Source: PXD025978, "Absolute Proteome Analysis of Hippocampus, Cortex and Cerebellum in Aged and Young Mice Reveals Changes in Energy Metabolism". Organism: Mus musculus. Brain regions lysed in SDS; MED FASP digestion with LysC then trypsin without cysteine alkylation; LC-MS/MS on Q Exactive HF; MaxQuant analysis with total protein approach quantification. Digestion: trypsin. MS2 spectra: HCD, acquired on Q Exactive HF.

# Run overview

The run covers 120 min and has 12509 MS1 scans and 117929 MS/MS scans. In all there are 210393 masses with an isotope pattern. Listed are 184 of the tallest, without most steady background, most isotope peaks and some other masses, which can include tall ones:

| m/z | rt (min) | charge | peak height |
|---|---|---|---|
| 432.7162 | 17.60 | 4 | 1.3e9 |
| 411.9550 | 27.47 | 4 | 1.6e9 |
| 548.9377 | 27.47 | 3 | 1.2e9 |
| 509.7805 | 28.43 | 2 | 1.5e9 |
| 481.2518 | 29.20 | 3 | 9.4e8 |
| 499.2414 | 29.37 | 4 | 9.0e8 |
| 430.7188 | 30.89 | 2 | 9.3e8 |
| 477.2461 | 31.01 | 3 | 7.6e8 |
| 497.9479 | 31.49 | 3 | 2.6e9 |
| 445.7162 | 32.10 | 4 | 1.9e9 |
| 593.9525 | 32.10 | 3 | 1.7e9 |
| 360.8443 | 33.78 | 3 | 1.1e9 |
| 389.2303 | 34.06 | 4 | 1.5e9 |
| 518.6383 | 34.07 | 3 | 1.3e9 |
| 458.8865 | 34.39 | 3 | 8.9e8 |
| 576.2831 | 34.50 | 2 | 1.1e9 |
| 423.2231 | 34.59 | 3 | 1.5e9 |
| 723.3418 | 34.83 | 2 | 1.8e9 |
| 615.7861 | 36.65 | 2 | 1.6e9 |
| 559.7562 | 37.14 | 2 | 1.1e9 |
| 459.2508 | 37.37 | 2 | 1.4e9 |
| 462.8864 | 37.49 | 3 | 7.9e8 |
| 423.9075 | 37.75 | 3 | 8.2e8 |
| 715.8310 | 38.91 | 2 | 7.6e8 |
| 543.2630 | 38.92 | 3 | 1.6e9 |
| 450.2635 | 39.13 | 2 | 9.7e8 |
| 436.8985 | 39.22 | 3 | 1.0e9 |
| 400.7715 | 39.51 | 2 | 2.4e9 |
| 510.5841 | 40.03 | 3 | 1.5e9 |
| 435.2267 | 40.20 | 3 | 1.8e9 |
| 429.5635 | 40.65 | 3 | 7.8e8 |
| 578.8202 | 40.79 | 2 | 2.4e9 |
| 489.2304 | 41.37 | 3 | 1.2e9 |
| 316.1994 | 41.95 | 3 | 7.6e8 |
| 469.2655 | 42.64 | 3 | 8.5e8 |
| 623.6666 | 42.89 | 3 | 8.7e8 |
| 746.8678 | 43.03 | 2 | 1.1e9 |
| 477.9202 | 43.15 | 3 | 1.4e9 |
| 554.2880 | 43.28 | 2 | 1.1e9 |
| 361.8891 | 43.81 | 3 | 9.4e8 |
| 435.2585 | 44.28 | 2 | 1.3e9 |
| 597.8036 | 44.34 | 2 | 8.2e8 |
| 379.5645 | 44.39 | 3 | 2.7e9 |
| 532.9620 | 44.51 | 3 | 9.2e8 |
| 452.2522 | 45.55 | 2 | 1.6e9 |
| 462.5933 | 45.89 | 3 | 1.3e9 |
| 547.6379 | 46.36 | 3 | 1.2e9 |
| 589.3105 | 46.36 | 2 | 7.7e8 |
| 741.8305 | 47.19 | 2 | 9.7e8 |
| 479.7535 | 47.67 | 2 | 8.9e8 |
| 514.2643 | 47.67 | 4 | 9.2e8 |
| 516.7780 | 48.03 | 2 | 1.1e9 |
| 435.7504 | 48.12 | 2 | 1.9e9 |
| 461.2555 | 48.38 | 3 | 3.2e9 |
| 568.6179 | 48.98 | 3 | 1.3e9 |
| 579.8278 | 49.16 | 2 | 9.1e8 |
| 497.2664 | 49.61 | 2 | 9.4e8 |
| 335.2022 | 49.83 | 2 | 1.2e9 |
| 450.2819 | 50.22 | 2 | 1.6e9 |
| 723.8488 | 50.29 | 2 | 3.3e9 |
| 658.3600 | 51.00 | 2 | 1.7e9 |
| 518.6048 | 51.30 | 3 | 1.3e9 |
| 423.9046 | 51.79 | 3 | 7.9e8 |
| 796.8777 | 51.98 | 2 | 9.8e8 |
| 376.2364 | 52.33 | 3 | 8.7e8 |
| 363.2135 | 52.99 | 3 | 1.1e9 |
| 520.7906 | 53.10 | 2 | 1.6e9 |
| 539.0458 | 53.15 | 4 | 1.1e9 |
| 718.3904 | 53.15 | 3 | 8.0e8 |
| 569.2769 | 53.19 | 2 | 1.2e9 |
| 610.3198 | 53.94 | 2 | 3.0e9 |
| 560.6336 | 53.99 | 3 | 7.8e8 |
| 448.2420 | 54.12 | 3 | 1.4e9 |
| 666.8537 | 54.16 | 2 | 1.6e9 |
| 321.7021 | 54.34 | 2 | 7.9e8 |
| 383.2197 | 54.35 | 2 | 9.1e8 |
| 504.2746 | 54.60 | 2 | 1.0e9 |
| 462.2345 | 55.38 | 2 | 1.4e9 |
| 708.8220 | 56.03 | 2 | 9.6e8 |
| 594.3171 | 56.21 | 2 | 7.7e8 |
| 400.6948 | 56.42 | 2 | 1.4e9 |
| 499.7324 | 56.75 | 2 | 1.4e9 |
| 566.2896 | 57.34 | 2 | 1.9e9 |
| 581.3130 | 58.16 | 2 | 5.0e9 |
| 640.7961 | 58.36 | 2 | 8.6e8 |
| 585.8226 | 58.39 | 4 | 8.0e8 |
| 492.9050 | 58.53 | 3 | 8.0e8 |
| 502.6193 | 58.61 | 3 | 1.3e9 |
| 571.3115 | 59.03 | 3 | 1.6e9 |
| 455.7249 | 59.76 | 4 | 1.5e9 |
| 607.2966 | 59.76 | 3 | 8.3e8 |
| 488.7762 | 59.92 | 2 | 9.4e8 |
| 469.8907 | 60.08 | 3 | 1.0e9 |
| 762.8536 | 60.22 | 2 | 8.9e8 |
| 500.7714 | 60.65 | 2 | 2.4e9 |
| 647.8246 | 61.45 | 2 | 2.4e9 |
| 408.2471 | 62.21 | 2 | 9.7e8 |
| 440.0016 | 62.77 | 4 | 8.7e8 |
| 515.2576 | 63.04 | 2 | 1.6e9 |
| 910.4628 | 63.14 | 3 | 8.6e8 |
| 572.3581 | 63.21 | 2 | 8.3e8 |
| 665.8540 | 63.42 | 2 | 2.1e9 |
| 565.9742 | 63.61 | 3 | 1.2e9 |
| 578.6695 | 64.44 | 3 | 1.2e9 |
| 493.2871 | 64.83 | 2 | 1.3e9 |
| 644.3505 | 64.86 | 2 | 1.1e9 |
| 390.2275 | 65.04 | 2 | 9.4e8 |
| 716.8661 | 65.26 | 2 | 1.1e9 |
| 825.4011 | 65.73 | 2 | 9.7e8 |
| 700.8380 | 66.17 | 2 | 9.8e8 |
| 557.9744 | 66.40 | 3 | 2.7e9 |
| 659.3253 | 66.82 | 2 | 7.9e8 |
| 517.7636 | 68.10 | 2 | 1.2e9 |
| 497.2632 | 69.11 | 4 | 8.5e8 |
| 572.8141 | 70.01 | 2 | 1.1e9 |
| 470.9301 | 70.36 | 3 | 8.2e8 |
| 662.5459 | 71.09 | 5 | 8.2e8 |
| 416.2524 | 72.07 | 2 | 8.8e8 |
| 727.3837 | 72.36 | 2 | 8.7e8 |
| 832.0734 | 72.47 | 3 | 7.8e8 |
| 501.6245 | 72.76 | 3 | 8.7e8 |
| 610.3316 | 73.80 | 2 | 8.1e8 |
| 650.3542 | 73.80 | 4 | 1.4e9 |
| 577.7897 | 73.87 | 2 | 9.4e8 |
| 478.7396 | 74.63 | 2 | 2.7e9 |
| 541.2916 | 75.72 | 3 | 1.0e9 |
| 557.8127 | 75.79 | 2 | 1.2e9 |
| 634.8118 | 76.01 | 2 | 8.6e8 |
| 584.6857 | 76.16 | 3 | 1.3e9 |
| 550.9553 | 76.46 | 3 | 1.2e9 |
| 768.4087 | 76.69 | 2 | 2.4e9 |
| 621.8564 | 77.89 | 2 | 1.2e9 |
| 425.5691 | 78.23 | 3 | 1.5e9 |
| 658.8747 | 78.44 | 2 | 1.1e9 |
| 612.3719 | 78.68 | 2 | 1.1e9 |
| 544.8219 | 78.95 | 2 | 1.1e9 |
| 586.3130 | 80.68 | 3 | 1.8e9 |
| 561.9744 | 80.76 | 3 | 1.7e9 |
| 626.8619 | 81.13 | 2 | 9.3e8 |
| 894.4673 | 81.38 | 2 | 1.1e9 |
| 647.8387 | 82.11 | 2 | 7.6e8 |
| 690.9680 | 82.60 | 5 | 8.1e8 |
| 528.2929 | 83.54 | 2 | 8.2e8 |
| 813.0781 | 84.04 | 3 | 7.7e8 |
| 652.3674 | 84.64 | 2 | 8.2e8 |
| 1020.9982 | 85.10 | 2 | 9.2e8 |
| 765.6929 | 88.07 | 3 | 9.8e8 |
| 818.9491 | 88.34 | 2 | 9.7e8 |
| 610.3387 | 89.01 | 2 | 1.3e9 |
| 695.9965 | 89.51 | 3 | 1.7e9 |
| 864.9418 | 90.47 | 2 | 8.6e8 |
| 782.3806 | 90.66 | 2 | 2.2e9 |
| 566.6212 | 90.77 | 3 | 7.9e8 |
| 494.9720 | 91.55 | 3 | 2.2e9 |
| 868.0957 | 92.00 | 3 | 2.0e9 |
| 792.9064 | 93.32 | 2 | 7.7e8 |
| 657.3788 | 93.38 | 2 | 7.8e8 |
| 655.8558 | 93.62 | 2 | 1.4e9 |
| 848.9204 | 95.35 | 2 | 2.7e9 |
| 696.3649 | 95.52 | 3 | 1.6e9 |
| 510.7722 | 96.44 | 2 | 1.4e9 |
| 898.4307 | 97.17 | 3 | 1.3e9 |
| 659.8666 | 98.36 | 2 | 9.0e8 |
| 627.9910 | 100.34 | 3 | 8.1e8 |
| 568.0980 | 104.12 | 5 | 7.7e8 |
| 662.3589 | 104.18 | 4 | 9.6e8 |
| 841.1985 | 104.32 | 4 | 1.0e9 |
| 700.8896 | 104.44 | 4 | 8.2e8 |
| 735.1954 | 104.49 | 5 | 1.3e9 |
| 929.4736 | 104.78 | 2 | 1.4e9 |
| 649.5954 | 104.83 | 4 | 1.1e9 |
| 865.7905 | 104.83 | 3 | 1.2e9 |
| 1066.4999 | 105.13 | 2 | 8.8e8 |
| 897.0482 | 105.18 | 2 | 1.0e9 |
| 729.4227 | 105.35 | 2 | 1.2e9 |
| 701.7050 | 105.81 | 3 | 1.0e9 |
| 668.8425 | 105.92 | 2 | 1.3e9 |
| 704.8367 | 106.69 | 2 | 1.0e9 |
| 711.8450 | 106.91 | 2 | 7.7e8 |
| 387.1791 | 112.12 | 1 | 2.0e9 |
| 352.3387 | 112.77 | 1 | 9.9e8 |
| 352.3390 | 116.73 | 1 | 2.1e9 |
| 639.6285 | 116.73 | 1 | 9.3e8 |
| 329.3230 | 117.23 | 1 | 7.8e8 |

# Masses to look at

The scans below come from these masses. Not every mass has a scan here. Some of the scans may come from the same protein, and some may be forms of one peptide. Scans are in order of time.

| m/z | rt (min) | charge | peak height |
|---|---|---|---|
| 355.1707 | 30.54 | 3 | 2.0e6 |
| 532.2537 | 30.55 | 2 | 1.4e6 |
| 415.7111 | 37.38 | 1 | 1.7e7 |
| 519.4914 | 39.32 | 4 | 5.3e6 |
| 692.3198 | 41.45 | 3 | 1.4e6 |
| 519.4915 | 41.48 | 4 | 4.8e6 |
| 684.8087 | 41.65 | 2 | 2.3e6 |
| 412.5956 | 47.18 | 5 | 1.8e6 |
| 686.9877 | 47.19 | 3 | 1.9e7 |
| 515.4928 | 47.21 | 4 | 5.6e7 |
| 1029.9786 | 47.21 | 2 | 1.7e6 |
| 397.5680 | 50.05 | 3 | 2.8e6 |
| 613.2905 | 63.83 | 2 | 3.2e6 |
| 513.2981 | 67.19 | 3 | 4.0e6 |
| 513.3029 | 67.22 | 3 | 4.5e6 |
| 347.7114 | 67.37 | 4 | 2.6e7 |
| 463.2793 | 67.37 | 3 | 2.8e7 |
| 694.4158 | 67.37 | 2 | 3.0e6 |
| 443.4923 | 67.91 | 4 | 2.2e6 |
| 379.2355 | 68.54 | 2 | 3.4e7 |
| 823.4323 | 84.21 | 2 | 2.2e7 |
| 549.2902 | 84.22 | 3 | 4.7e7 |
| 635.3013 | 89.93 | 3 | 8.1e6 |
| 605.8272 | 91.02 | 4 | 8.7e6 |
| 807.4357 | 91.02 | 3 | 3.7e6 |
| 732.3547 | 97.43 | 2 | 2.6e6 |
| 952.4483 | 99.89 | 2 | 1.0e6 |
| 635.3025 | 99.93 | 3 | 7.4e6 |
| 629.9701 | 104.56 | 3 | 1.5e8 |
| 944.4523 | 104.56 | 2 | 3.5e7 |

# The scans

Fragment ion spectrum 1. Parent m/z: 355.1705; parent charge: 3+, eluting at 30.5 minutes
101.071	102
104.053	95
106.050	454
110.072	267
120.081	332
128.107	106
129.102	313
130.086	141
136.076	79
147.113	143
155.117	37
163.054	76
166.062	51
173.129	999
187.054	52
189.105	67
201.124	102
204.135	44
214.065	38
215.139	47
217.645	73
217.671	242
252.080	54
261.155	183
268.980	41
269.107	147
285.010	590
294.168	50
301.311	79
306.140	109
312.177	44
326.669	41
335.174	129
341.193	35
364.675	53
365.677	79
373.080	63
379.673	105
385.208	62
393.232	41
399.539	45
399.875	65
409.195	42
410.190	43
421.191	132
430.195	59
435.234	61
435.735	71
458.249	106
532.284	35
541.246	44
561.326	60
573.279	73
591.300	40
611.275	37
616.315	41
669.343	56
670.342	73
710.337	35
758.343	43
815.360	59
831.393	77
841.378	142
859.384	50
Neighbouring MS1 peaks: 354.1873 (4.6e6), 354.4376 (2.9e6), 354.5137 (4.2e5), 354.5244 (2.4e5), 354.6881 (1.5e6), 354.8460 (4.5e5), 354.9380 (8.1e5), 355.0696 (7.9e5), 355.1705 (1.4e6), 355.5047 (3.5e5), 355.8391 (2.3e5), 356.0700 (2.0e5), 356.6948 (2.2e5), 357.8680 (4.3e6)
Potential peptides:
1) MHARDFTVS (confidence 98%)
Peak annotations:
  106.050 y1
  269.107 b2
  611.275 b5
  306.140 b5++
  758.343 b6
  379.673 b6++
  859.384 b7
  430.195 b7++
  841.378 b7-H2O
  421.191 b7-H2O++
  831.393 a7
  104.053 immonium M
  110.072 immonium H
  120.081 immonium F

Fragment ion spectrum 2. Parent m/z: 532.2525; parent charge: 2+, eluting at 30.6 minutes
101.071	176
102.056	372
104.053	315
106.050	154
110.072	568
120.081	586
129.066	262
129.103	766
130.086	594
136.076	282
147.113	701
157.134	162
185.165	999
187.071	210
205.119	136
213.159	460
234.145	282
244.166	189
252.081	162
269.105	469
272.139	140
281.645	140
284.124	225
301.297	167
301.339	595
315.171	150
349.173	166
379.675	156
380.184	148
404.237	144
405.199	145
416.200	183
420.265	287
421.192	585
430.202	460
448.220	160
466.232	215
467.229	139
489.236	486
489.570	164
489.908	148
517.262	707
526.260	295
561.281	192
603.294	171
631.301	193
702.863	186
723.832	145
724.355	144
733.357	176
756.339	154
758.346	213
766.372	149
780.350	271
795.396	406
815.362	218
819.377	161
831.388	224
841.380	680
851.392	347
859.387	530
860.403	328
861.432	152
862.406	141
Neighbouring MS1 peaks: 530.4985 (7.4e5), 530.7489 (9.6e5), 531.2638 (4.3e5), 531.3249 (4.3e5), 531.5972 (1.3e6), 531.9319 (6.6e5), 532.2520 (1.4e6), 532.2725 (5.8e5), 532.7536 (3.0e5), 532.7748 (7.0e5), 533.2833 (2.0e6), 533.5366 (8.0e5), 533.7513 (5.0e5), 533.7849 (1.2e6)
The same neutral mass as scan 1, in a different charge state and at about the same time. Shared peaks include that scan's b2, b6, b6++, b7, b7++ and y1.
Potential peptides:
1) MHARDFTVS (confidence 95%)
Peak annotations:
  106.050 y1
  205.119 y2
  724.355 y6
  795.396 y7
  269.105 b2
  758.346 b6
  379.675 b6++
  859.387 b7
  430.202 b7++
  841.380 b7-H2O
  421.192 b7-H2O++
  831.388 a7
  104.053 immonium M
  110.072 immonium H
  120.081 immonium F

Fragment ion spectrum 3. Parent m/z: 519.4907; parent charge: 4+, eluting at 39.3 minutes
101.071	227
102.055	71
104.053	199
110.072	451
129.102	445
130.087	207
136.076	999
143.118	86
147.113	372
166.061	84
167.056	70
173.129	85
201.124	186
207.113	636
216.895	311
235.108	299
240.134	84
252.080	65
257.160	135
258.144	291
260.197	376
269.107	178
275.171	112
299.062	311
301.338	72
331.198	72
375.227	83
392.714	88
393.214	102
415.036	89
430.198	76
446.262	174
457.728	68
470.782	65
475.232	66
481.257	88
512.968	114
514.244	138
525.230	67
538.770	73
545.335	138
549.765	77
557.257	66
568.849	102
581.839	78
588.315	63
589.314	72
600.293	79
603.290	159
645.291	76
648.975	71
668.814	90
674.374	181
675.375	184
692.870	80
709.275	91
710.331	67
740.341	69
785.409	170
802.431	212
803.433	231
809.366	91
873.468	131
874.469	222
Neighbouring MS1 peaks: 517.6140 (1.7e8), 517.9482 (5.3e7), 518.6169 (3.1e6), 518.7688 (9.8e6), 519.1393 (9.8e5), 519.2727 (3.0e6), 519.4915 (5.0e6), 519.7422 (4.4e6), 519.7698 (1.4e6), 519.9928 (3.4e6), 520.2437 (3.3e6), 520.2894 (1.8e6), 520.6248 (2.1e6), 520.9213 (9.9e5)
Potential peptides:
1) MHARDFTVSALHGDM[Oxidation]DQK (confidence 90%)
Peak annotations:
  147.113 y1
  275.171 y2
  269.107 b2
  430.198 b7++
  475.232 b13+++
  129.102 y1-H2O
  130.087 y1-NH3
  257.160 y2-H2O
  258.144 y2-NH3
  514.244 b9-H2O++
  549.765 b10-H2O++
  101.071 immonium Q
  104.053 immonium M
  110.072 immonium H
Probably mixed in: YAQEVADLK, charge 2, m/z 518.77; its peaks: b2 235.108, y2 260.197, y4 446.262, y6 674.374, y7 802.431, y8 873.468

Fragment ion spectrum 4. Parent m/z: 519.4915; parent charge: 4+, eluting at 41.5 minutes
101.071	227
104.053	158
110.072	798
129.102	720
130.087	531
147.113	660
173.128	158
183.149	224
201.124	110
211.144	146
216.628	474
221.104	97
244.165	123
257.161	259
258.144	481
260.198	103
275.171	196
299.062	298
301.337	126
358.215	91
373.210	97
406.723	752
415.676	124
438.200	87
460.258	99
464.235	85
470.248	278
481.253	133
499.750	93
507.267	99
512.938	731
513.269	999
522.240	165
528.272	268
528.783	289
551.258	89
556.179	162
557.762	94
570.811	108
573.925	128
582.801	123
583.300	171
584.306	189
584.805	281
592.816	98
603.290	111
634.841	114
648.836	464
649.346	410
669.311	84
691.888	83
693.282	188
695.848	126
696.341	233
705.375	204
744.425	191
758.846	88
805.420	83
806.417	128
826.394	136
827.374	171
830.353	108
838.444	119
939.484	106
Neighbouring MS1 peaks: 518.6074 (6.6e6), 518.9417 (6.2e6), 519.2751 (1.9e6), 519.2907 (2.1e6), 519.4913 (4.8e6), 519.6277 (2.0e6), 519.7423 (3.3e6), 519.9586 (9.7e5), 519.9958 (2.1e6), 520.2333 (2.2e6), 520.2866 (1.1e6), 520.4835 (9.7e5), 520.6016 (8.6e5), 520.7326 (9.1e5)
Potential peptides:
1) M[Oxidation]HARDFTVSALHGDMDQK (confidence 90%)
Peak annotations:
  147.113 y1
  275.171 y2
  693.282 y6
  830.353 y7
  415.676 y7++
  551.258 y10++
  438.200 b7++
  129.102 y1-H2O
  130.087 y1-NH3
  257.161 y2-H2O
  258.144 y2-NH3
  221.104 b2-CH4SO
  522.240 b9-H2O++
  557.762 b10-H2O++
  101.071 immonium Q
  104.053 immonium M
  110.072 immonium H

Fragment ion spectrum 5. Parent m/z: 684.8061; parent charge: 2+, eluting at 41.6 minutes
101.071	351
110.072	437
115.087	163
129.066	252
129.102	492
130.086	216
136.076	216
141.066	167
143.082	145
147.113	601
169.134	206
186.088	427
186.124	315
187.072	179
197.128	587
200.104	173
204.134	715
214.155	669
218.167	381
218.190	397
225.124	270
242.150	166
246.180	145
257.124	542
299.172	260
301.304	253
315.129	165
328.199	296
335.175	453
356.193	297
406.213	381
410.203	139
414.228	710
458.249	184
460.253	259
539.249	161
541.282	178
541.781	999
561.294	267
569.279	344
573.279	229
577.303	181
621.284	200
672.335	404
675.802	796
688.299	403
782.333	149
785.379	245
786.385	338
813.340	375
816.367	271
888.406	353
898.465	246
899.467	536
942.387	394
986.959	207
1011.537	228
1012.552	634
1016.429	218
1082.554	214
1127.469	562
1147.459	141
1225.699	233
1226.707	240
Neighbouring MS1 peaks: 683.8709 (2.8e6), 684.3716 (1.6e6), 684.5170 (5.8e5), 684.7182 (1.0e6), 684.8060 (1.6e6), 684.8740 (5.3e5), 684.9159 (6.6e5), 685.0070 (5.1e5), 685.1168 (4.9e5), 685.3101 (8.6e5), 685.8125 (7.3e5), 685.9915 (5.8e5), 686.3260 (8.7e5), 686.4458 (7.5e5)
Potential peptides:
1) QLGQEEDYAMGK (confidence 99%)
Peak annotations:
  147.113 y1
  204.134 y2
  335.175 y3
  406.213 y4
  569.279 y5
  813.340 y7
  942.387 y8
  1127.469 y10
  242.150 b2
  299.172 b3
  129.102 y1-H2O
  130.086 y1-NH3
  186.124 y2-H2O
  225.124 b2-NH3
  410.203 b4-NH3
  539.249 b5-NH3
  782.333 b7-H2O
  1016.429 b9-H2O
  101.071 a1
  214.155 a2
  675.802 precursor-H2O++
  315.129 internal GQE
  136.076 immonium Y

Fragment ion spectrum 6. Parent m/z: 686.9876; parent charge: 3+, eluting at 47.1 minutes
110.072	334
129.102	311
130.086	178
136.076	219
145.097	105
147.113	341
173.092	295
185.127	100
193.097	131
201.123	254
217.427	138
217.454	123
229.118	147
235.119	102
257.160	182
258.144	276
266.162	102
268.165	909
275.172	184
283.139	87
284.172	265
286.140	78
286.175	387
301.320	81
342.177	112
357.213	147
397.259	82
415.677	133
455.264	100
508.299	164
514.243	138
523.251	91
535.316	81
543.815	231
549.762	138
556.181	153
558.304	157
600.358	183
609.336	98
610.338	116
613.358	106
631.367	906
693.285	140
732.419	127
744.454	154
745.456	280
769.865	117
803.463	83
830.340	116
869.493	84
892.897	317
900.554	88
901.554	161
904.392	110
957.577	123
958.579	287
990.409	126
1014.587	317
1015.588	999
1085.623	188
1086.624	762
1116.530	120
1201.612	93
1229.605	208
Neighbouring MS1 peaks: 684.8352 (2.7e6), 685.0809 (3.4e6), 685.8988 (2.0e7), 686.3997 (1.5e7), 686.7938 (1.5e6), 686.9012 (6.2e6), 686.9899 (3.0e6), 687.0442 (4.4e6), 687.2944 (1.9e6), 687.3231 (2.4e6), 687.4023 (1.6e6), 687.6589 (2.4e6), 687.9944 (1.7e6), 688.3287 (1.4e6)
Compared with scan 4, this peptide measures about 16.00 Da lighter. Shared peaks include scan 4's y1, y2, y6, y7 and y7++.
Potential peptides:
1) MHARDFTVSALHGDMDQK (confidence 90%)
Peak annotations:
  147.113 y1
  275.172 y2
  693.285 y6
  830.340 y7
  415.677 y7++
  523.251 b9++
  1116.530 b10
  1229.605 b11
  769.865 b14++
  892.897 b16++
  129.102 y1-H2O
  130.086 y1-NH3
  257.160 y2-H2O
  258.144 y2-NH3
  514.243 b9-H2O++
  549.762 b10-H2O++
  1201.612 a11
  110.072 immonium H

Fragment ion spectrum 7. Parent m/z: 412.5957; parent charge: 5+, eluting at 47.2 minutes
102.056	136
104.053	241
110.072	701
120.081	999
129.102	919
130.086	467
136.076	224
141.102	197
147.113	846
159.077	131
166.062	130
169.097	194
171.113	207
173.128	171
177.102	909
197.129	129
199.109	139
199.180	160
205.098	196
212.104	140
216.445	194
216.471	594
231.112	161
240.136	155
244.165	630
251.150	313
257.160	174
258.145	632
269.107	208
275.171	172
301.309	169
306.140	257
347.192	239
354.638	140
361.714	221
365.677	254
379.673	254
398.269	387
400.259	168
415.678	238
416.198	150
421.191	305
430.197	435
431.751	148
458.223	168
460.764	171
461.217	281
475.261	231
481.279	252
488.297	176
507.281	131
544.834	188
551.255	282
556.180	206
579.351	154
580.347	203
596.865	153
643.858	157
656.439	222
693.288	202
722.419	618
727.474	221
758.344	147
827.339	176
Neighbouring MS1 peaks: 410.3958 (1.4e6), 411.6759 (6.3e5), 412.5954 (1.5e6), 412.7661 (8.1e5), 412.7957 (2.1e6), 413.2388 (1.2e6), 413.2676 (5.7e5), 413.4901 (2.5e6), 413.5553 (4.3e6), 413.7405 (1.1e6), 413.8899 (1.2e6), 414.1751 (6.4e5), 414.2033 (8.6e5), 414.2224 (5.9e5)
Same neutral mass as scan 6, in a different charge state and at about the same time. The peaks in common include scan 6's y1, y2, y6 and y7++.
Potential peptides:
1) MHARDFTVSALHGDMDQK (confidence 99%)
Peak annotations:
  147.113 y1
  275.171 y2
  693.288 y6
  415.678 y7++
  551.255 y10++
  269.107 b2
  306.140 b5++
  758.344 b6
  379.673 b6++
  430.197 b7++
  129.102 y1-H2O
  130.086 y1-NH3
  257.160 y2-H2O
  258.145 y2-NH3
  421.191 b7-H2O++
  104.053 immonium M
  110.072 immonium H
  120.081 immonium F

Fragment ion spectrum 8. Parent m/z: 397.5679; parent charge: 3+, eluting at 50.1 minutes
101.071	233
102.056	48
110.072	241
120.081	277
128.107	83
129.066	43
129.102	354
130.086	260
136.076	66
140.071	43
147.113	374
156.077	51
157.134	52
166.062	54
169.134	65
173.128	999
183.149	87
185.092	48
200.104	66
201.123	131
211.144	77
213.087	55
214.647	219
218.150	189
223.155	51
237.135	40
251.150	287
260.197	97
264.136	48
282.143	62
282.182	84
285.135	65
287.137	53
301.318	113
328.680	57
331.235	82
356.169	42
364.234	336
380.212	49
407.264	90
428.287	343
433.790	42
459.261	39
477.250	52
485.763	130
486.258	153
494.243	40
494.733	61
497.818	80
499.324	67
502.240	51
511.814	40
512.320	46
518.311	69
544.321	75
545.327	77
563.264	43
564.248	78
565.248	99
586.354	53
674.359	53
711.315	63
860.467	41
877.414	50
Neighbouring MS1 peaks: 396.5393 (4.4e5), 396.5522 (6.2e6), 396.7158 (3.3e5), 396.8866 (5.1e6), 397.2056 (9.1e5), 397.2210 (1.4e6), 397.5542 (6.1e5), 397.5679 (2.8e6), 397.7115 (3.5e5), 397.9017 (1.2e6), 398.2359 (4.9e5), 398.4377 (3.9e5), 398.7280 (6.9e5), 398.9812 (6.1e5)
Potential peptides:
1) IHLPGSSAPLAK (confidence 99%)
Peak annotations:
  147.113 y1
  218.150 y2
  331.235 y3
  428.287 y4
  214.647 y4++
  499.324 y5
  586.354 y6
  251.150 b2
  364.234 b3
  518.311 b5
  860.467 b9
  129.102 y1-H2O
  130.086 y1-NH3
  201.123 y2-NH3
  674.359 b7-H2O
  223.155 a2
  282.182 internal APL
  110.072 immonium H

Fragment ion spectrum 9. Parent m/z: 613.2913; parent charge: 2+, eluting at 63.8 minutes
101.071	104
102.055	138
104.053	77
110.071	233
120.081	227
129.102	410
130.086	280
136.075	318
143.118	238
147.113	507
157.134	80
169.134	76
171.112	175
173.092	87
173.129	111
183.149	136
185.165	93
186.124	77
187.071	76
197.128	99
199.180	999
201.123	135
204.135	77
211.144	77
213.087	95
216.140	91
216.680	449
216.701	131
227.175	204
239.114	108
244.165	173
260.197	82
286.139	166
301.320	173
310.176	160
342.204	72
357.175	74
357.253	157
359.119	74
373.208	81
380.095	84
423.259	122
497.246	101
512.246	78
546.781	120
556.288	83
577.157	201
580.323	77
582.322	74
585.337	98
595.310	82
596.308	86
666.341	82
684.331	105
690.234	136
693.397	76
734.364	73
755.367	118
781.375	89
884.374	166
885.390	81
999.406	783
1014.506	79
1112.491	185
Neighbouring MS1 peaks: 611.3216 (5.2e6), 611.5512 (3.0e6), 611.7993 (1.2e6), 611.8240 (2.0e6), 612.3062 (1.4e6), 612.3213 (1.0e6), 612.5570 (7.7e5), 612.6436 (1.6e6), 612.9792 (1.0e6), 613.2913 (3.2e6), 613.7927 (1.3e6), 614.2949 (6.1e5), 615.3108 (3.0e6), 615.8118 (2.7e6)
Potential peptides:
1) LLDCDQDLYK (confidence 99%)
Peak annotations:
  147.113 y1
  310.176 y2
  423.259 y3
  666.341 y5
  781.375 y6
  884.374 y7
  999.406 y8
  1112.491 y9
  227.175 b2
  342.204 b3
  129.102 y1-H2O
  130.086 y1-NH3
  199.180 a2
  357.175 internal QDL
  359.119 internal DQD
  101.071 immonium Q
  136.075 immonium Y

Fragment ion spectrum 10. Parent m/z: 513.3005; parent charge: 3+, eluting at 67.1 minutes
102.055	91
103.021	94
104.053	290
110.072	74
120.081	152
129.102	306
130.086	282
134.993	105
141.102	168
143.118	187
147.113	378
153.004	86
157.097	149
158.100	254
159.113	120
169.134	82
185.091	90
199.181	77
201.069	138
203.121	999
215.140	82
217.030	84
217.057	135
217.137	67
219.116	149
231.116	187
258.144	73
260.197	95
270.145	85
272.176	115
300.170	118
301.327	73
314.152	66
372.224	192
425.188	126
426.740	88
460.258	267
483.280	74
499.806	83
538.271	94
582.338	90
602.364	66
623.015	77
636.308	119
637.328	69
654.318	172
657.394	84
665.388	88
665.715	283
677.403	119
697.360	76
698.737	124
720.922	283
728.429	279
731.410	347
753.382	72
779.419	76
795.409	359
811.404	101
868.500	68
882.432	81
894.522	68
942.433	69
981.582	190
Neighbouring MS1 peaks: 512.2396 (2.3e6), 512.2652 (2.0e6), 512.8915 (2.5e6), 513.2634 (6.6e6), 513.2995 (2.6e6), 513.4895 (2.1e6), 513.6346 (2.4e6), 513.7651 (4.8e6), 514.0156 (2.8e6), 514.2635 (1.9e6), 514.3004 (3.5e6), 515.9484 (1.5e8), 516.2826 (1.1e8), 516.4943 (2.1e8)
Potential peptides:
1) PSAIQQRAIIPCIK (confidence 65%)
2) PSAIQQRAILPCIK (confidence 35%)
Peak annotations under the best match:
  147.113 y1
  260.197 y2
  460.258 y4
  677.403 y12++
  720.922 y13++
  185.091 b2
  426.740 b8++
  483.280 b9++
  129.102 y1-H2O
  130.086 y1-NH3
  157.097 a2

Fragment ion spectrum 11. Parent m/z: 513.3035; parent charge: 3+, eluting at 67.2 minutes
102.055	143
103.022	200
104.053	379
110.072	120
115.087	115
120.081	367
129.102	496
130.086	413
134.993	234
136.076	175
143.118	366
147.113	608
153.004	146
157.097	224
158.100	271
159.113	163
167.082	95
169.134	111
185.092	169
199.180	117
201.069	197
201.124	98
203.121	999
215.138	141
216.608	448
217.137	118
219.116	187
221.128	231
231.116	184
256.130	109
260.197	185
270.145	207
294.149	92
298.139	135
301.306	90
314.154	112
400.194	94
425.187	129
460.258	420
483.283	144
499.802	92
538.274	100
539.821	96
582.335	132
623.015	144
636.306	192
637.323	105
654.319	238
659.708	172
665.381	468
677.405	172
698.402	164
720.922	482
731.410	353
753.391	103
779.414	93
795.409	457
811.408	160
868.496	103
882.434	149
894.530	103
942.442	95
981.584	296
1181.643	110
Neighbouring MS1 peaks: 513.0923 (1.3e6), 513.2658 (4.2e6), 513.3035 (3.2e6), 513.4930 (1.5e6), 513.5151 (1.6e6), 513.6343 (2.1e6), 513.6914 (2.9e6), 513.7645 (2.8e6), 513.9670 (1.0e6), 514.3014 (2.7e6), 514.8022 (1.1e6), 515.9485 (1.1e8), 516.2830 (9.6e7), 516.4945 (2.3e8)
Potential peptides:
1) PSAIQQRAIIPCIK (confidence 65%)
2) PSAIQQRAILPCIK (confidence 35%)
Peak annotations under the best match:
  147.113 y1
  260.197 y2
  460.258 y4
  677.405 y12++
  720.922 y13++
  185.092 b2
  256.130 b3
  483.283 b9++
  539.821 b10++
  129.102 y1-H2O
  130.086 y1-NH3
  167.082 b2-H2O
  157.097 a2
  314.154 internal IPC

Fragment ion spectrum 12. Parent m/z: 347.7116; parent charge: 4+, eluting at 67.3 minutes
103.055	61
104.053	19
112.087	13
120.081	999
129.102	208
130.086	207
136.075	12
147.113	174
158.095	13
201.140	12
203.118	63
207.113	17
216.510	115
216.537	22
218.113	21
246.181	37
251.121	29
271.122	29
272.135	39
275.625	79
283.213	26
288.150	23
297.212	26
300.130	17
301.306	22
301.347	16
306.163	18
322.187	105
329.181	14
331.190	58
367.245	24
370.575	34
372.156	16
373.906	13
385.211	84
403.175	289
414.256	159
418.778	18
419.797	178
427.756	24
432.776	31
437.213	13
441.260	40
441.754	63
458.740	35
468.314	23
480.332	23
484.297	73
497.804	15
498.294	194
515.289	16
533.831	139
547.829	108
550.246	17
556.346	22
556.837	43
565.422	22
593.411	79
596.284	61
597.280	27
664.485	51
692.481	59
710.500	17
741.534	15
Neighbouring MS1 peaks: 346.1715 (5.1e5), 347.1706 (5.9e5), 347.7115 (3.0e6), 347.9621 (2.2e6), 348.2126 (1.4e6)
Potential peptides:
1) FMRDPIRILVK (confidence 99%)
Peak annotations:
  147.113 y1
  246.181 y2
  741.534 y6
  419.797 y7++
  370.575 y9+++
  414.256 y10+++
  218.113 b3++
  550.246 b4
  275.625 b4++
  458.740 b7++
  306.163 b7+++
  515.289 b8++
  129.102 y1-H2O
  130.086 y1-NH3
  251.121 a2
  272.135 internal RD
  288.150 internal MR
  367.245 internal PIR
  403.175 internal MRD
  480.332 internal PIRI
  593.411 internal PIRIL
  692.481 internal PIRILV
  104.053 immonium M
  112.087 immonium R-NH3
  120.081 immonium F

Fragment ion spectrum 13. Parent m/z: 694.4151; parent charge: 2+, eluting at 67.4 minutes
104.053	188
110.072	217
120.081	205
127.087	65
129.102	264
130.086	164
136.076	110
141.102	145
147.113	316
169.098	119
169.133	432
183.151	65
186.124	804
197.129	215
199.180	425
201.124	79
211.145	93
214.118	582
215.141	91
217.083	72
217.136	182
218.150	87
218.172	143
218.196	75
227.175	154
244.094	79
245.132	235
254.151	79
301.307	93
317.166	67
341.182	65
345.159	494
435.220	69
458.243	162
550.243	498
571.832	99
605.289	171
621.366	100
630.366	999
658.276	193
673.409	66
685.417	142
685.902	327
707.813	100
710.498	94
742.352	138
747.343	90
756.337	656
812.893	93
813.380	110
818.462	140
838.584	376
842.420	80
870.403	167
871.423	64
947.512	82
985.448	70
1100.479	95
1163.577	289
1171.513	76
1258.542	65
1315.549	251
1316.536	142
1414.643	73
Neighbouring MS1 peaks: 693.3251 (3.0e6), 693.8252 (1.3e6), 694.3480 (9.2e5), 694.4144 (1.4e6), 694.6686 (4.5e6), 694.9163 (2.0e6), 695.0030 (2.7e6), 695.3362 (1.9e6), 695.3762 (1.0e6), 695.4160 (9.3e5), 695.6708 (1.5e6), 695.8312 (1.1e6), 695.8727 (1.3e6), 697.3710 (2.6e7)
Potential peptides:
1) FMRDPIRILVK (confidence 90%)
Peak annotations:
  147.113 y1
  838.584 y7
  435.220 b3
  550.243 b4
  571.832 b9++
  621.366 b10++
  129.102 y1-H2O
  130.086 y1-NH3
  685.417 precursor-H2O++
  685.902 precursor-NH3++
  104.053 immonium M
  120.081 immonium F
Probably mixed in: NVMLLPVGSADDGAHSQNEK, charge 3, m/z 694.67; its peaks: b2 214.118, b3 345.159, b4 458.243, y5 605.289, y6 742.352, y8 870.403, y13 1315.549

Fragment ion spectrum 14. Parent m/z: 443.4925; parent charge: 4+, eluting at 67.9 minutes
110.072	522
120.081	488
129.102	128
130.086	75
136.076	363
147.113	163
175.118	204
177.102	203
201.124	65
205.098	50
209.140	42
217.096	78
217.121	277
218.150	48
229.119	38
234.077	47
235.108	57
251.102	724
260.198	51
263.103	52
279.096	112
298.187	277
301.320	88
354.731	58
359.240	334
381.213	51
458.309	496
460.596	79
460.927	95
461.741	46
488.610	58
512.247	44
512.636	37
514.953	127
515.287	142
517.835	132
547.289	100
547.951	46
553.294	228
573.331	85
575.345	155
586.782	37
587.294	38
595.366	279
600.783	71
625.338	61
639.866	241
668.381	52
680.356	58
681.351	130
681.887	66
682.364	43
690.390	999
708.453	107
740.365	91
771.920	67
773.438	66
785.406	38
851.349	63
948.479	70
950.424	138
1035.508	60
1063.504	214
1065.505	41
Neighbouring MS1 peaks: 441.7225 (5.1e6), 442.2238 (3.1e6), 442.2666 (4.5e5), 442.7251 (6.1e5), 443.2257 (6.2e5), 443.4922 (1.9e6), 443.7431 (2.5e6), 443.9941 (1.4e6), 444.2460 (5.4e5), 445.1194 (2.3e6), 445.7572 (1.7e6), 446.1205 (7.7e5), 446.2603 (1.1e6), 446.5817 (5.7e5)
Potential peptides: unassigned

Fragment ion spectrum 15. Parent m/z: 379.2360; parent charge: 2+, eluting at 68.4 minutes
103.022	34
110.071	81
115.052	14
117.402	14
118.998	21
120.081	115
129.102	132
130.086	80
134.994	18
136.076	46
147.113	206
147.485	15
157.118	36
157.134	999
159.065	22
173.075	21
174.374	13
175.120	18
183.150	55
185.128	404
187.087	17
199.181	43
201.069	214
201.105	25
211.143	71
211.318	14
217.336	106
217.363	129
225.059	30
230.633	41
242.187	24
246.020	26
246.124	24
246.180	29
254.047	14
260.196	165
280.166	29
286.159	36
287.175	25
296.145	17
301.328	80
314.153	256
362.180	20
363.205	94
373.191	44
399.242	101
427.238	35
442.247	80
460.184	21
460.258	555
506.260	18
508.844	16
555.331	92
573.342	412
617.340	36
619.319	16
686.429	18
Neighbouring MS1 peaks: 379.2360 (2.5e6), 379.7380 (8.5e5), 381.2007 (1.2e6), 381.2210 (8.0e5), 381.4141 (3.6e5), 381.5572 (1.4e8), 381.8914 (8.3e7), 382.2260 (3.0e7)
Potential peptides:
1) AILPCIK (confidence 50%)
2) AIIPCIK (confidence 50%)
Peak annotations under the best match:
  147.113 y1
  260.196 y2
  363.205 y3
  460.258 y4
  230.633 y4++
  573.342 y5
  287.175 y5++
  686.429 y6
  185.128 b2
  129.102 y1-H2O
  130.086 y1-NH3
  242.187 y2-H2O
  442.247 y4-H2O
  157.134 a2
  173.075 internal PC-CO
  183.150 internal LP-CO
  201.069 internal PC
  211.143 internal LP
  314.153 internal LPC
  427.238 internal ILPC

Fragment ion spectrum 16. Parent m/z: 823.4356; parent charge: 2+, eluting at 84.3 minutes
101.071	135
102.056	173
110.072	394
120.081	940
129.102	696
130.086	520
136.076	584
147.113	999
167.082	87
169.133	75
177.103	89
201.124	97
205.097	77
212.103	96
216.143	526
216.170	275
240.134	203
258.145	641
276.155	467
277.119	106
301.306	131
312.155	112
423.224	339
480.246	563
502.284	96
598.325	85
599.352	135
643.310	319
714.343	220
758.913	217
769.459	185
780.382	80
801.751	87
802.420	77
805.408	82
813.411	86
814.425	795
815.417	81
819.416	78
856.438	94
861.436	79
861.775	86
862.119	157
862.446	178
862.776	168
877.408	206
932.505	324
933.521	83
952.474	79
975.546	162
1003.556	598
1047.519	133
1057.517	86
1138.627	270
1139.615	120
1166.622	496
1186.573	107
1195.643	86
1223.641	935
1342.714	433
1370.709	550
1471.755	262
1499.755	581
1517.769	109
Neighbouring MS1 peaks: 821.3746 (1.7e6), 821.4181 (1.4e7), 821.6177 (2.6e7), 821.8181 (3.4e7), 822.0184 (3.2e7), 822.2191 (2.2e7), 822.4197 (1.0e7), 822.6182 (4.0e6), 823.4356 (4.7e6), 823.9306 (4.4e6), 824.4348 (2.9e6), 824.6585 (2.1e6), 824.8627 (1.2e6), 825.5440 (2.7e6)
Potential peptides:
1) ESLLRGIYAYGFEK (confidence 99%)
Peak annotations:
  147.113 y1
  276.155 y2
  423.224 y3
  480.246 y4
  643.310 y5
  714.343 y6
  877.408 y7
  1047.519 y9
  758.913 y13++
  599.352 b5
  769.459 b7
  1003.556 b9
  502.284 b9++
  1166.622 b10
  1223.641 b11
  1370.709 b12
  1499.755 b13
  129.102 y1-H2O
  130.086 y1-NH3
  258.145 y2-H2O
  312.155 b3-H2O
  102.056 a1
  1138.627 a10
  1195.643 a11
  1342.714 a12
  1471.755 a13
  814.425 precursor-H2O++
  177.103 internal GF-CO
  201.124 internal SL
  205.097 internal GF
  277.119 internal FE
  120.081 immonium F
  136.076 immonium Y

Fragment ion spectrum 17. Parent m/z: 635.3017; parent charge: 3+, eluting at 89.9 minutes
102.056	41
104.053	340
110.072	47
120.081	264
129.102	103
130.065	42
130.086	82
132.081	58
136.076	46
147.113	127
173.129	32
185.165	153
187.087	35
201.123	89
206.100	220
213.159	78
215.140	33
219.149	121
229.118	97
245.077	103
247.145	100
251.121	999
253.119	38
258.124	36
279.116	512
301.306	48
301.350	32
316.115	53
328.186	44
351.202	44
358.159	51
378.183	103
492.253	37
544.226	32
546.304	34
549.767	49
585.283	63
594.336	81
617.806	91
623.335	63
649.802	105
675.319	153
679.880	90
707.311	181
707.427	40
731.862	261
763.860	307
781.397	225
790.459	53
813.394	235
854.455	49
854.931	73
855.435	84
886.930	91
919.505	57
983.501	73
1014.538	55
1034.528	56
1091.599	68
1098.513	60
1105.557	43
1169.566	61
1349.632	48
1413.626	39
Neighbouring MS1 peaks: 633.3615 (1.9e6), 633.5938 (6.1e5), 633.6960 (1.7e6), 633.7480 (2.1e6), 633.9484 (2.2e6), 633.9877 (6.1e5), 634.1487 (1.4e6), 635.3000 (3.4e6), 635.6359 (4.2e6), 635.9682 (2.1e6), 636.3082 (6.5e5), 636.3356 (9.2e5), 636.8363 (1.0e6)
Potential peptides:
1) MFVLDEADEM[Oxidation]LSRGFK (confidence 99%)
Peak annotations:
  147.113 y1
  351.202 y3
  594.336 y5
  707.427 y6
  854.455 y7
  983.501 y8
  492.253 y8++
  1098.513 y9
  549.767 y9++
  1169.566 y10
  585.283 y10++
  649.802 y11++
  1413.626 y12
  707.311 y12++
  763.860 y13++
  813.394 y14++
  886.930 y15++
  279.116 b2
  378.183 b3
  129.102 y1-H2O
  130.086 y1-NH3
  790.459 y7-CH4SO
  919.505 y8-CH4SO
  1034.528 y9-CH4SO
  1105.557 y10-CH4SO
  617.806 y11-CH4SO++
  1349.632 y12-CH4SO
  675.319 y12-CH4SO++
  731.862 y13-CH4SO++
  781.397 y14-CH4SO++
  854.931 y15-CH4SO++
  251.121 a2
  173.129 internal LS-CO
  185.165 internal VL-CO
  201.123 internal LS
  213.159 internal VL
  219.149 internal FV-CO
  229.118 internal LD
  245.077 internal DE
  247.145 internal FV
  316.115 internal DEA
  328.186 internal VLD
  358.159 internal LDE
  102.056 immonium E
  104.053 immonium M
  120.081 immonium F
  855.435 y15-CH4SO++ isotope

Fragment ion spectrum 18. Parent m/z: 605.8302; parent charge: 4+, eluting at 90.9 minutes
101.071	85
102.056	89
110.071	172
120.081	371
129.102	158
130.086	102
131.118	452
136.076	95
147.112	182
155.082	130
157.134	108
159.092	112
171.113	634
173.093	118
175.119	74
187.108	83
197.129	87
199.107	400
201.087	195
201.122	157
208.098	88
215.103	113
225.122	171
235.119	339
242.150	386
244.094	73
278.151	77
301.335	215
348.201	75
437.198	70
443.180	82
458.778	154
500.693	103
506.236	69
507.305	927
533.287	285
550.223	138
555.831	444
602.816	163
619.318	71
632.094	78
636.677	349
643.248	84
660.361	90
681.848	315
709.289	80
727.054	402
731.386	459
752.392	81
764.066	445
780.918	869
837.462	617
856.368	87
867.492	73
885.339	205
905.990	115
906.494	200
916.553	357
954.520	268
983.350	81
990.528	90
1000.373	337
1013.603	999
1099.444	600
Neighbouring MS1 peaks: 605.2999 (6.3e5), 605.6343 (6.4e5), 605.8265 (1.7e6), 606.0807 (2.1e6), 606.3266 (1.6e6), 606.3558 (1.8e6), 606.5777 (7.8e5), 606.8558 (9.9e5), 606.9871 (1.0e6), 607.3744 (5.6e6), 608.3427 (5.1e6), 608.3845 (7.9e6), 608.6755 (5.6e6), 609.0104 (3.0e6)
Potential peptides:
1) LQAEAPHIVVGTPGRVFDMLNR (confidence 90%)
Peak annotations:
  175.119 y1
  533.287 y4
  602.816 y10++
  681.848 y12++
  731.386 y13++
  780.918 y14++
  837.462 y15++
  905.990 y16++
  954.520 y17++
  636.677 y17+++
  660.361 y18+++
  727.054 y20+++
  242.150 b2
  225.122 b2-NH3
  348.201 internal PHI
  101.071 immonium Q
  102.056 immonium E
  110.071 immonium H
  120.081 immonium F
  906.494 y16++ isotope

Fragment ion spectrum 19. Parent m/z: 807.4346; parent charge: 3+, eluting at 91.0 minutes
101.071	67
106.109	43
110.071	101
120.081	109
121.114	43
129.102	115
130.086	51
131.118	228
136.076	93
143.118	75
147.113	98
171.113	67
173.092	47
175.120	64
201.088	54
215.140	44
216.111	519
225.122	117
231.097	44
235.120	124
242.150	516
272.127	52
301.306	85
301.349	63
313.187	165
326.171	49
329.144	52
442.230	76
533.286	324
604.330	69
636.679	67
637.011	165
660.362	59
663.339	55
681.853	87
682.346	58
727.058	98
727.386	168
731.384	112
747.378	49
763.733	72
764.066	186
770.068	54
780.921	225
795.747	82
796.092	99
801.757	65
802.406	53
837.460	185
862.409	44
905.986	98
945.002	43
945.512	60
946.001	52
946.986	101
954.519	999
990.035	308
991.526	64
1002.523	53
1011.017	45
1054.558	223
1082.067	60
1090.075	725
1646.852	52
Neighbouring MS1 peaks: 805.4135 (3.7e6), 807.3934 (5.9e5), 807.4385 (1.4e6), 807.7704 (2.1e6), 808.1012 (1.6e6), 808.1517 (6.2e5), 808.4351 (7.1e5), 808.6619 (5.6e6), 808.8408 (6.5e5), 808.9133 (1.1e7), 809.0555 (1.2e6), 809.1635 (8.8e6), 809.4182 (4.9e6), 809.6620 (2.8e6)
The same neutral mass as scan 18, at another charge and at about the same time. The peaks in common include scan 18's y1, y4, y12++, y13++, y14++, y15++, y16++ and y17++.
Potential peptides:
1) LQAEAPHIVVGTPGRVFDMLNR (confidence 99%)
Peak annotations:
  175.120 y1
  533.286 y4
  681.853 y12++
  731.384 y13++
  780.921 y14++
  837.460 y15++
  905.986 y16++
  954.519 y17++
  990.035 y18++
  1054.558 y19++
  1090.075 y20++
  242.150 b2
  313.187 b3
  442.230 b4
  747.378 b7
  945.512 y17-H2O++
  946.001 y17-NH3++
  225.122 b2-NH3
  801.757 precursor-NH3+++
  173.092 internal AE-CO
  201.088 internal AE
  235.120 internal PH
  329.144 internal QAE
  101.071 immonium Q
  110.071 immonium H
  120.081 immonium F

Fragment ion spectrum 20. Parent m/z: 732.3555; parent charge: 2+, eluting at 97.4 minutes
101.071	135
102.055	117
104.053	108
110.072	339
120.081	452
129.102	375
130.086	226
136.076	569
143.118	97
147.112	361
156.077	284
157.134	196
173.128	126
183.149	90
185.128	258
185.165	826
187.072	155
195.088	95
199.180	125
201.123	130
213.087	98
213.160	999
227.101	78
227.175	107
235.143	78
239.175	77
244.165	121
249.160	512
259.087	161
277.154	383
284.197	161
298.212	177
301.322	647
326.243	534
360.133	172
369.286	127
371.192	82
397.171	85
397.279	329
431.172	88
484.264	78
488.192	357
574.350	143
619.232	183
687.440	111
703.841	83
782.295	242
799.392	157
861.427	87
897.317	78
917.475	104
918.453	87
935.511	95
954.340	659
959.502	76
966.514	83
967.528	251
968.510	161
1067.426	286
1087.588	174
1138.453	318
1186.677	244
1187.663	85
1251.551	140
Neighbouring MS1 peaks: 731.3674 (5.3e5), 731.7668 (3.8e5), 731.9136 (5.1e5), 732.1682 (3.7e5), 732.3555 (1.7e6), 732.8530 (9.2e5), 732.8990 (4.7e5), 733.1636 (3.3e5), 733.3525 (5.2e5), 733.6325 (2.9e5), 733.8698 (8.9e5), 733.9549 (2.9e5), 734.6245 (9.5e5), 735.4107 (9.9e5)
Potential peptides:
1) VILALGDYMGATCH (confidence 99%)
Peak annotations:
  156.077 y1
  259.087 y2
  360.133 y3
  431.172 y4
  488.192 y5
  619.232 y6
  782.295 y7
  897.317 y8
  954.340 y9
  1067.426 y10
  1138.453 y11
  1251.551 y12
  213.160 b2
  326.243 b3
  397.279 b4
  185.165 a2
  369.286 a4
  157.134 internal LA-CO
  185.128 internal LA
  199.180 internal IL-CO
  227.175 internal IL
  298.212 internal ILA
  104.053 immonium M
  110.072 immonium H
  136.076 immonium Y

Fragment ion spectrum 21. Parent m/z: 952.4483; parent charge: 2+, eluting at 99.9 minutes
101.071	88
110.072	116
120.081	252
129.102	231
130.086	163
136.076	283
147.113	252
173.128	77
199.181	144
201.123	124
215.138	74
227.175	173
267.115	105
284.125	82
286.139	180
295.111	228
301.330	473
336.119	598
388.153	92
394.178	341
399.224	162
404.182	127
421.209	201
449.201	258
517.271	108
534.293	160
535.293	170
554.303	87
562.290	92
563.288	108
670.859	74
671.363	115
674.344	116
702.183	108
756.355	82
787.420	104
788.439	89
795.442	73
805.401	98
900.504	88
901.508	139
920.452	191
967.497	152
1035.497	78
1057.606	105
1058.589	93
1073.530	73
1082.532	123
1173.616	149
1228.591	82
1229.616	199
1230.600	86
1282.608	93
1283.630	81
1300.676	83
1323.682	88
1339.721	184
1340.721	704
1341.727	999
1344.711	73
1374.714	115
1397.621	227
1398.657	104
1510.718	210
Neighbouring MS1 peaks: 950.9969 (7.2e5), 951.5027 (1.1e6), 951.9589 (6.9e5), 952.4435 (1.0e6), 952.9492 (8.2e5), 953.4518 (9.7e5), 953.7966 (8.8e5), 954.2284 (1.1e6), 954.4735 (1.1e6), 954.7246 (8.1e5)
Potential peptides:
1) M[Oxidation]FVLDEADEMLSRGFK (confidence 90%)
Peak annotations:
  147.113 y1
  967.497 y8
  1082.532 y9
  1282.608 y11
  1510.718 y13
  805.401 y14++
  295.111 b2
  394.178 b3
  129.102 y1-H2O
  130.086 y1-NH3
  267.115 a2
  920.452 precursor-CH4SO++
  120.081 immonium F

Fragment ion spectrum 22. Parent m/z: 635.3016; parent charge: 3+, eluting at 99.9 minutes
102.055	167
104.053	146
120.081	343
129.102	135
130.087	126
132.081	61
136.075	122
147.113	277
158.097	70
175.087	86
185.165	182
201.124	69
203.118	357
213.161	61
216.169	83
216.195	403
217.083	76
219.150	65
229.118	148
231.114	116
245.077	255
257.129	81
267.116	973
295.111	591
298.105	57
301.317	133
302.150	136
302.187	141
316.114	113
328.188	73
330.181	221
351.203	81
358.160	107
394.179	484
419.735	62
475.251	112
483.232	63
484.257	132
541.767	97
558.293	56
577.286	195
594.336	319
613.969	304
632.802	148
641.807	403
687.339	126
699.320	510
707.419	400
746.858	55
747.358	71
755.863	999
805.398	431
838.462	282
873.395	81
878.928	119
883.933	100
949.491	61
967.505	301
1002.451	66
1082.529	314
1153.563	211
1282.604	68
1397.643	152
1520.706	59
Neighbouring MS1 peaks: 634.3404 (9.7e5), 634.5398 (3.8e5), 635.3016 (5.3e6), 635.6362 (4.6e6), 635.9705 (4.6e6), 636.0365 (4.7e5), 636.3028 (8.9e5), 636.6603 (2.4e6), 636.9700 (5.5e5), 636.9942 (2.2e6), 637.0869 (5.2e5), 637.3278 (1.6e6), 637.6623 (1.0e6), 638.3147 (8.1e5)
Same precursor as scan 17, but 10 min later. A modification may sit on another residue here, which would move the fragments between the two sites. The peaks in common include that scan's y1, y3, y5 and y6.
Potential peptides:
1) M[Oxidation]FVLDEADEMLSRGFK (confidence 99%)
Peak annotations:
  147.113 y1
  351.203 y3
  594.336 y5
  707.419 y6
  838.462 y7
  419.735 y7++
  967.505 y8
  484.257 y8++
  1082.529 y9
  541.767 y9++
  1153.563 y10
  577.286 y10++
  1282.604 y11
  641.807 y11++
  1397.643 y12
  699.320 y12++
  755.863 y13++
  805.398 y14++
  878.928 y15++
  295.111 b2
  394.179 b3
  129.102 y1-H2O
  130.087 y1-NH3
  949.491 y8-H2O
  475.251 y8-H2O++
  632.802 y11-H2O++
  746.858 y13-H2O++
  231.114 b2-CH4SO
  330.181 b3-CH4SO
  558.293 b5-CH4SO
  687.339 b6-CH4SO
  873.395 b8-CH4SO
  267.116 a2
  613.969 precursor-CH4SO+++
  185.165 internal VL-CO
  201.124 internal LS
  213.161 internal VL
  217.083 internal DE-CO
  229.118 internal LD
  245.077 internal DE
  298.105 internal DEA-H2O
  316.114 internal DEA
  328.188 internal VLD
  358.160 internal LDE
  102.055 immonium E
  104.053 immonium M
  120.081 immonium F
  747.358 y13-H2O++ isotope

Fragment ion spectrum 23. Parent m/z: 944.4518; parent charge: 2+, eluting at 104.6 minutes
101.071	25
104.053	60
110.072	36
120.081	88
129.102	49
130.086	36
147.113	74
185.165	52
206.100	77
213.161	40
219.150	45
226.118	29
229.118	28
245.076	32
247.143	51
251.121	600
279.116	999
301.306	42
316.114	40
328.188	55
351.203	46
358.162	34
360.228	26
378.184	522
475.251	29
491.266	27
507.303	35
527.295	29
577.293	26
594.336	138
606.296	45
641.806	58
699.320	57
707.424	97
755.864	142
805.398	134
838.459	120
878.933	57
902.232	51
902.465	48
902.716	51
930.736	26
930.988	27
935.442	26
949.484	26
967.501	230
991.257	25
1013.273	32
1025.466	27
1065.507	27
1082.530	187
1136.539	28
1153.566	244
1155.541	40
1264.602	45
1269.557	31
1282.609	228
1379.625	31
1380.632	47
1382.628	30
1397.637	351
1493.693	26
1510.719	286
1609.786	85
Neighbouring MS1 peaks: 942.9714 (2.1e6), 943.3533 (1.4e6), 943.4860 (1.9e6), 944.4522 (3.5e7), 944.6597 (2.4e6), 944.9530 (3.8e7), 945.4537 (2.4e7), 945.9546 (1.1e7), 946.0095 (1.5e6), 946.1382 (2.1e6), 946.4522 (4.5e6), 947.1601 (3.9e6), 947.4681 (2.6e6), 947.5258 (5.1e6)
Relative to scan 21, this peptide measures about 15.99 Da lighter. Recurring here: that scan's y1, y8, y9, y11, y13 and y14++. Shifted by that mass: that scan's b2 to 279.116, b3 to 378.184.
Potential peptides:
1) MFVLDEADEMLSRGFK (confidence 99%)
Peak annotations:
  147.113 y1
  351.203 y3
  507.303 y4
  594.336 y5
  707.424 y6
  838.459 y7
  967.501 y8
  1082.530 y9
  1153.566 y10
  1282.609 y11
  641.806 y11++
  1397.637 y12
  699.320 y12++
  1510.719 y13
  755.864 y13++
  1609.786 y14
  805.398 y14++
  878.933 y15++
  279.116 b2
  378.184 b3
  491.266 b4
  606.296 b5
  129.102 y1-H2O
  130.086 y1-NH3
  949.484 y8-H2O
  475.251 y8-H2O++
  1065.507 y9-NH3
  1136.539 y10-NH3
  1264.602 y11-H2O
  1379.625 y12-H2O
  1493.693 y13-NH3
  251.121 a2
  935.442 precursor-H2O++
  185.165 internal VL-CO
  213.161 internal VL
  219.150 internal FV-CO
  229.118 internal LD
  245.076 internal DE
  247.143 internal FV
  316.114 internal DEA
  328.188 internal VLD
  358.162 internal LDE
  360.228 internal FVL
  104.053 immonium M
  120.081 immonium F
  1380.632 y12-H2O isotope

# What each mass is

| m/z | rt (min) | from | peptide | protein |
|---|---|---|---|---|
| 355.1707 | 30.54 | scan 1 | MHARDFTVS | Eif4a2 (or a close relative) |
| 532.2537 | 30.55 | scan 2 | MHARDFTVS | Eif4a2 (or a close relative) |
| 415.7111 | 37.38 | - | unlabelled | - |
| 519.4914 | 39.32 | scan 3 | MHARDFTVSALHGDM[Oxidation]DQK | Eif4a2 |
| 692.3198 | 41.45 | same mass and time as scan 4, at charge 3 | M[Oxidation]HARDFTVSALHGDMDQK | Eif4a2 |
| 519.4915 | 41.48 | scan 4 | M[Oxidation]HARDFTVSALHGDMDQK | Eif4a2 |
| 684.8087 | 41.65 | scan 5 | QLGQEEDYAMGK | Grk3 |
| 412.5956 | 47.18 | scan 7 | MHARDFTVSALHGDMDQK | Eif4a2 |
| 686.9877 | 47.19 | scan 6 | MHARDFTVSALHGDMDQK | Eif4a2 |
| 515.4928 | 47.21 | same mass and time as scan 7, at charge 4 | MHARDFTVSALHGDMDQK | Eif4a2 |
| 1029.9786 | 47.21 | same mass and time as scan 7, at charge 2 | MHARDFTVSALHGDMDQK | Eif4a2 |
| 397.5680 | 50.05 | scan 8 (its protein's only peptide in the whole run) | IHLPGSSAPLAK | Fkbpl (rests on one peptide) |
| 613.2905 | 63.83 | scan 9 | LLDCDQDLYK | Grk3 |
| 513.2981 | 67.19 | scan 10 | PSAIQQRAIIPCIK (I or L uncertain) | Eif4a2 (or a close relative) |
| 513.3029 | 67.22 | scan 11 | PSAIQQRAIIPCIK (I or L uncertain) | Eif4a2 (or a close relative) |
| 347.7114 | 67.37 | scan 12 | FMRDPIRILVK | Eif4a2 (or a close relative) |
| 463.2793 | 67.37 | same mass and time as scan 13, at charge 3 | FMRDPIRILVK | Eif4a2 (or a close relative) |
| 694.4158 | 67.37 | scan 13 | FMRDPIRILVK | Eif4a2 (or a close relative) |
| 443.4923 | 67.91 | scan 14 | unlabelled | - |
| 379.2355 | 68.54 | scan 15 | AILPCIK (I or L uncertain) | Eif4a2 (or a close relative) |
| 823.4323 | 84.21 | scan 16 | ESLLRGIYAYGFEK | Eif4a2 (or a close relative) |
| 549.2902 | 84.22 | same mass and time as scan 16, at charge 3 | ESLLRGIYAYGFEK | Eif4a2 (or a close relative) |
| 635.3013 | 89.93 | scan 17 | MFVLDEADEM[Oxidation]LSRGFK | Eif4a2 (or a close relative) |
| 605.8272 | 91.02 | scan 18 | LQAEAPHIVVGTPGRVFDMLNR | Eif4a2 |
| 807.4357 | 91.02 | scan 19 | LQAEAPHIVVGTPGRVFDMLNR | Eif4a2 |
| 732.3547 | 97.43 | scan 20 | VILALGDYMGATCH | Eif4a2 |
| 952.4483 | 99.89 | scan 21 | M[Oxidation]FVLDEADEMLSRGFK | Eif4a2 (or a close relative) |
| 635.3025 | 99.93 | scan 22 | M[Oxidation]FVLDEADEMLSRGFK | Eif4a2 (or a close relative) |
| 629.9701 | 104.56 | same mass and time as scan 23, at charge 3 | MFVLDEADEMLSRGFK | Eif4a2 (or a close relative) |
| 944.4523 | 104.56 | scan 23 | MFVLDEADEMLSRGFK | Eif4a2 (or a close relative) |

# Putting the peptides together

- Scans 1, 2, 3, 4, 6, 7, 10, 11, 12, 13, 15, 16, 17, 18, 19, 20, 21, 22 and 23: 9 peptides of Eukaryotic initiation factor 4A-II (Eif4a2, P10630). These scans cover residues 42-69, 120-133, 148-169, 179-194, 228-238 and 293-310 of its 407 residues. 6 of the peptides could also come from a close relative.
- Scans 5 and 9: 2 peptides of G protein-coupled receptor kinase 3 (Grk3, Q3UYH7). These scans cover residues 498-507 and 546-557 of its 688 residues.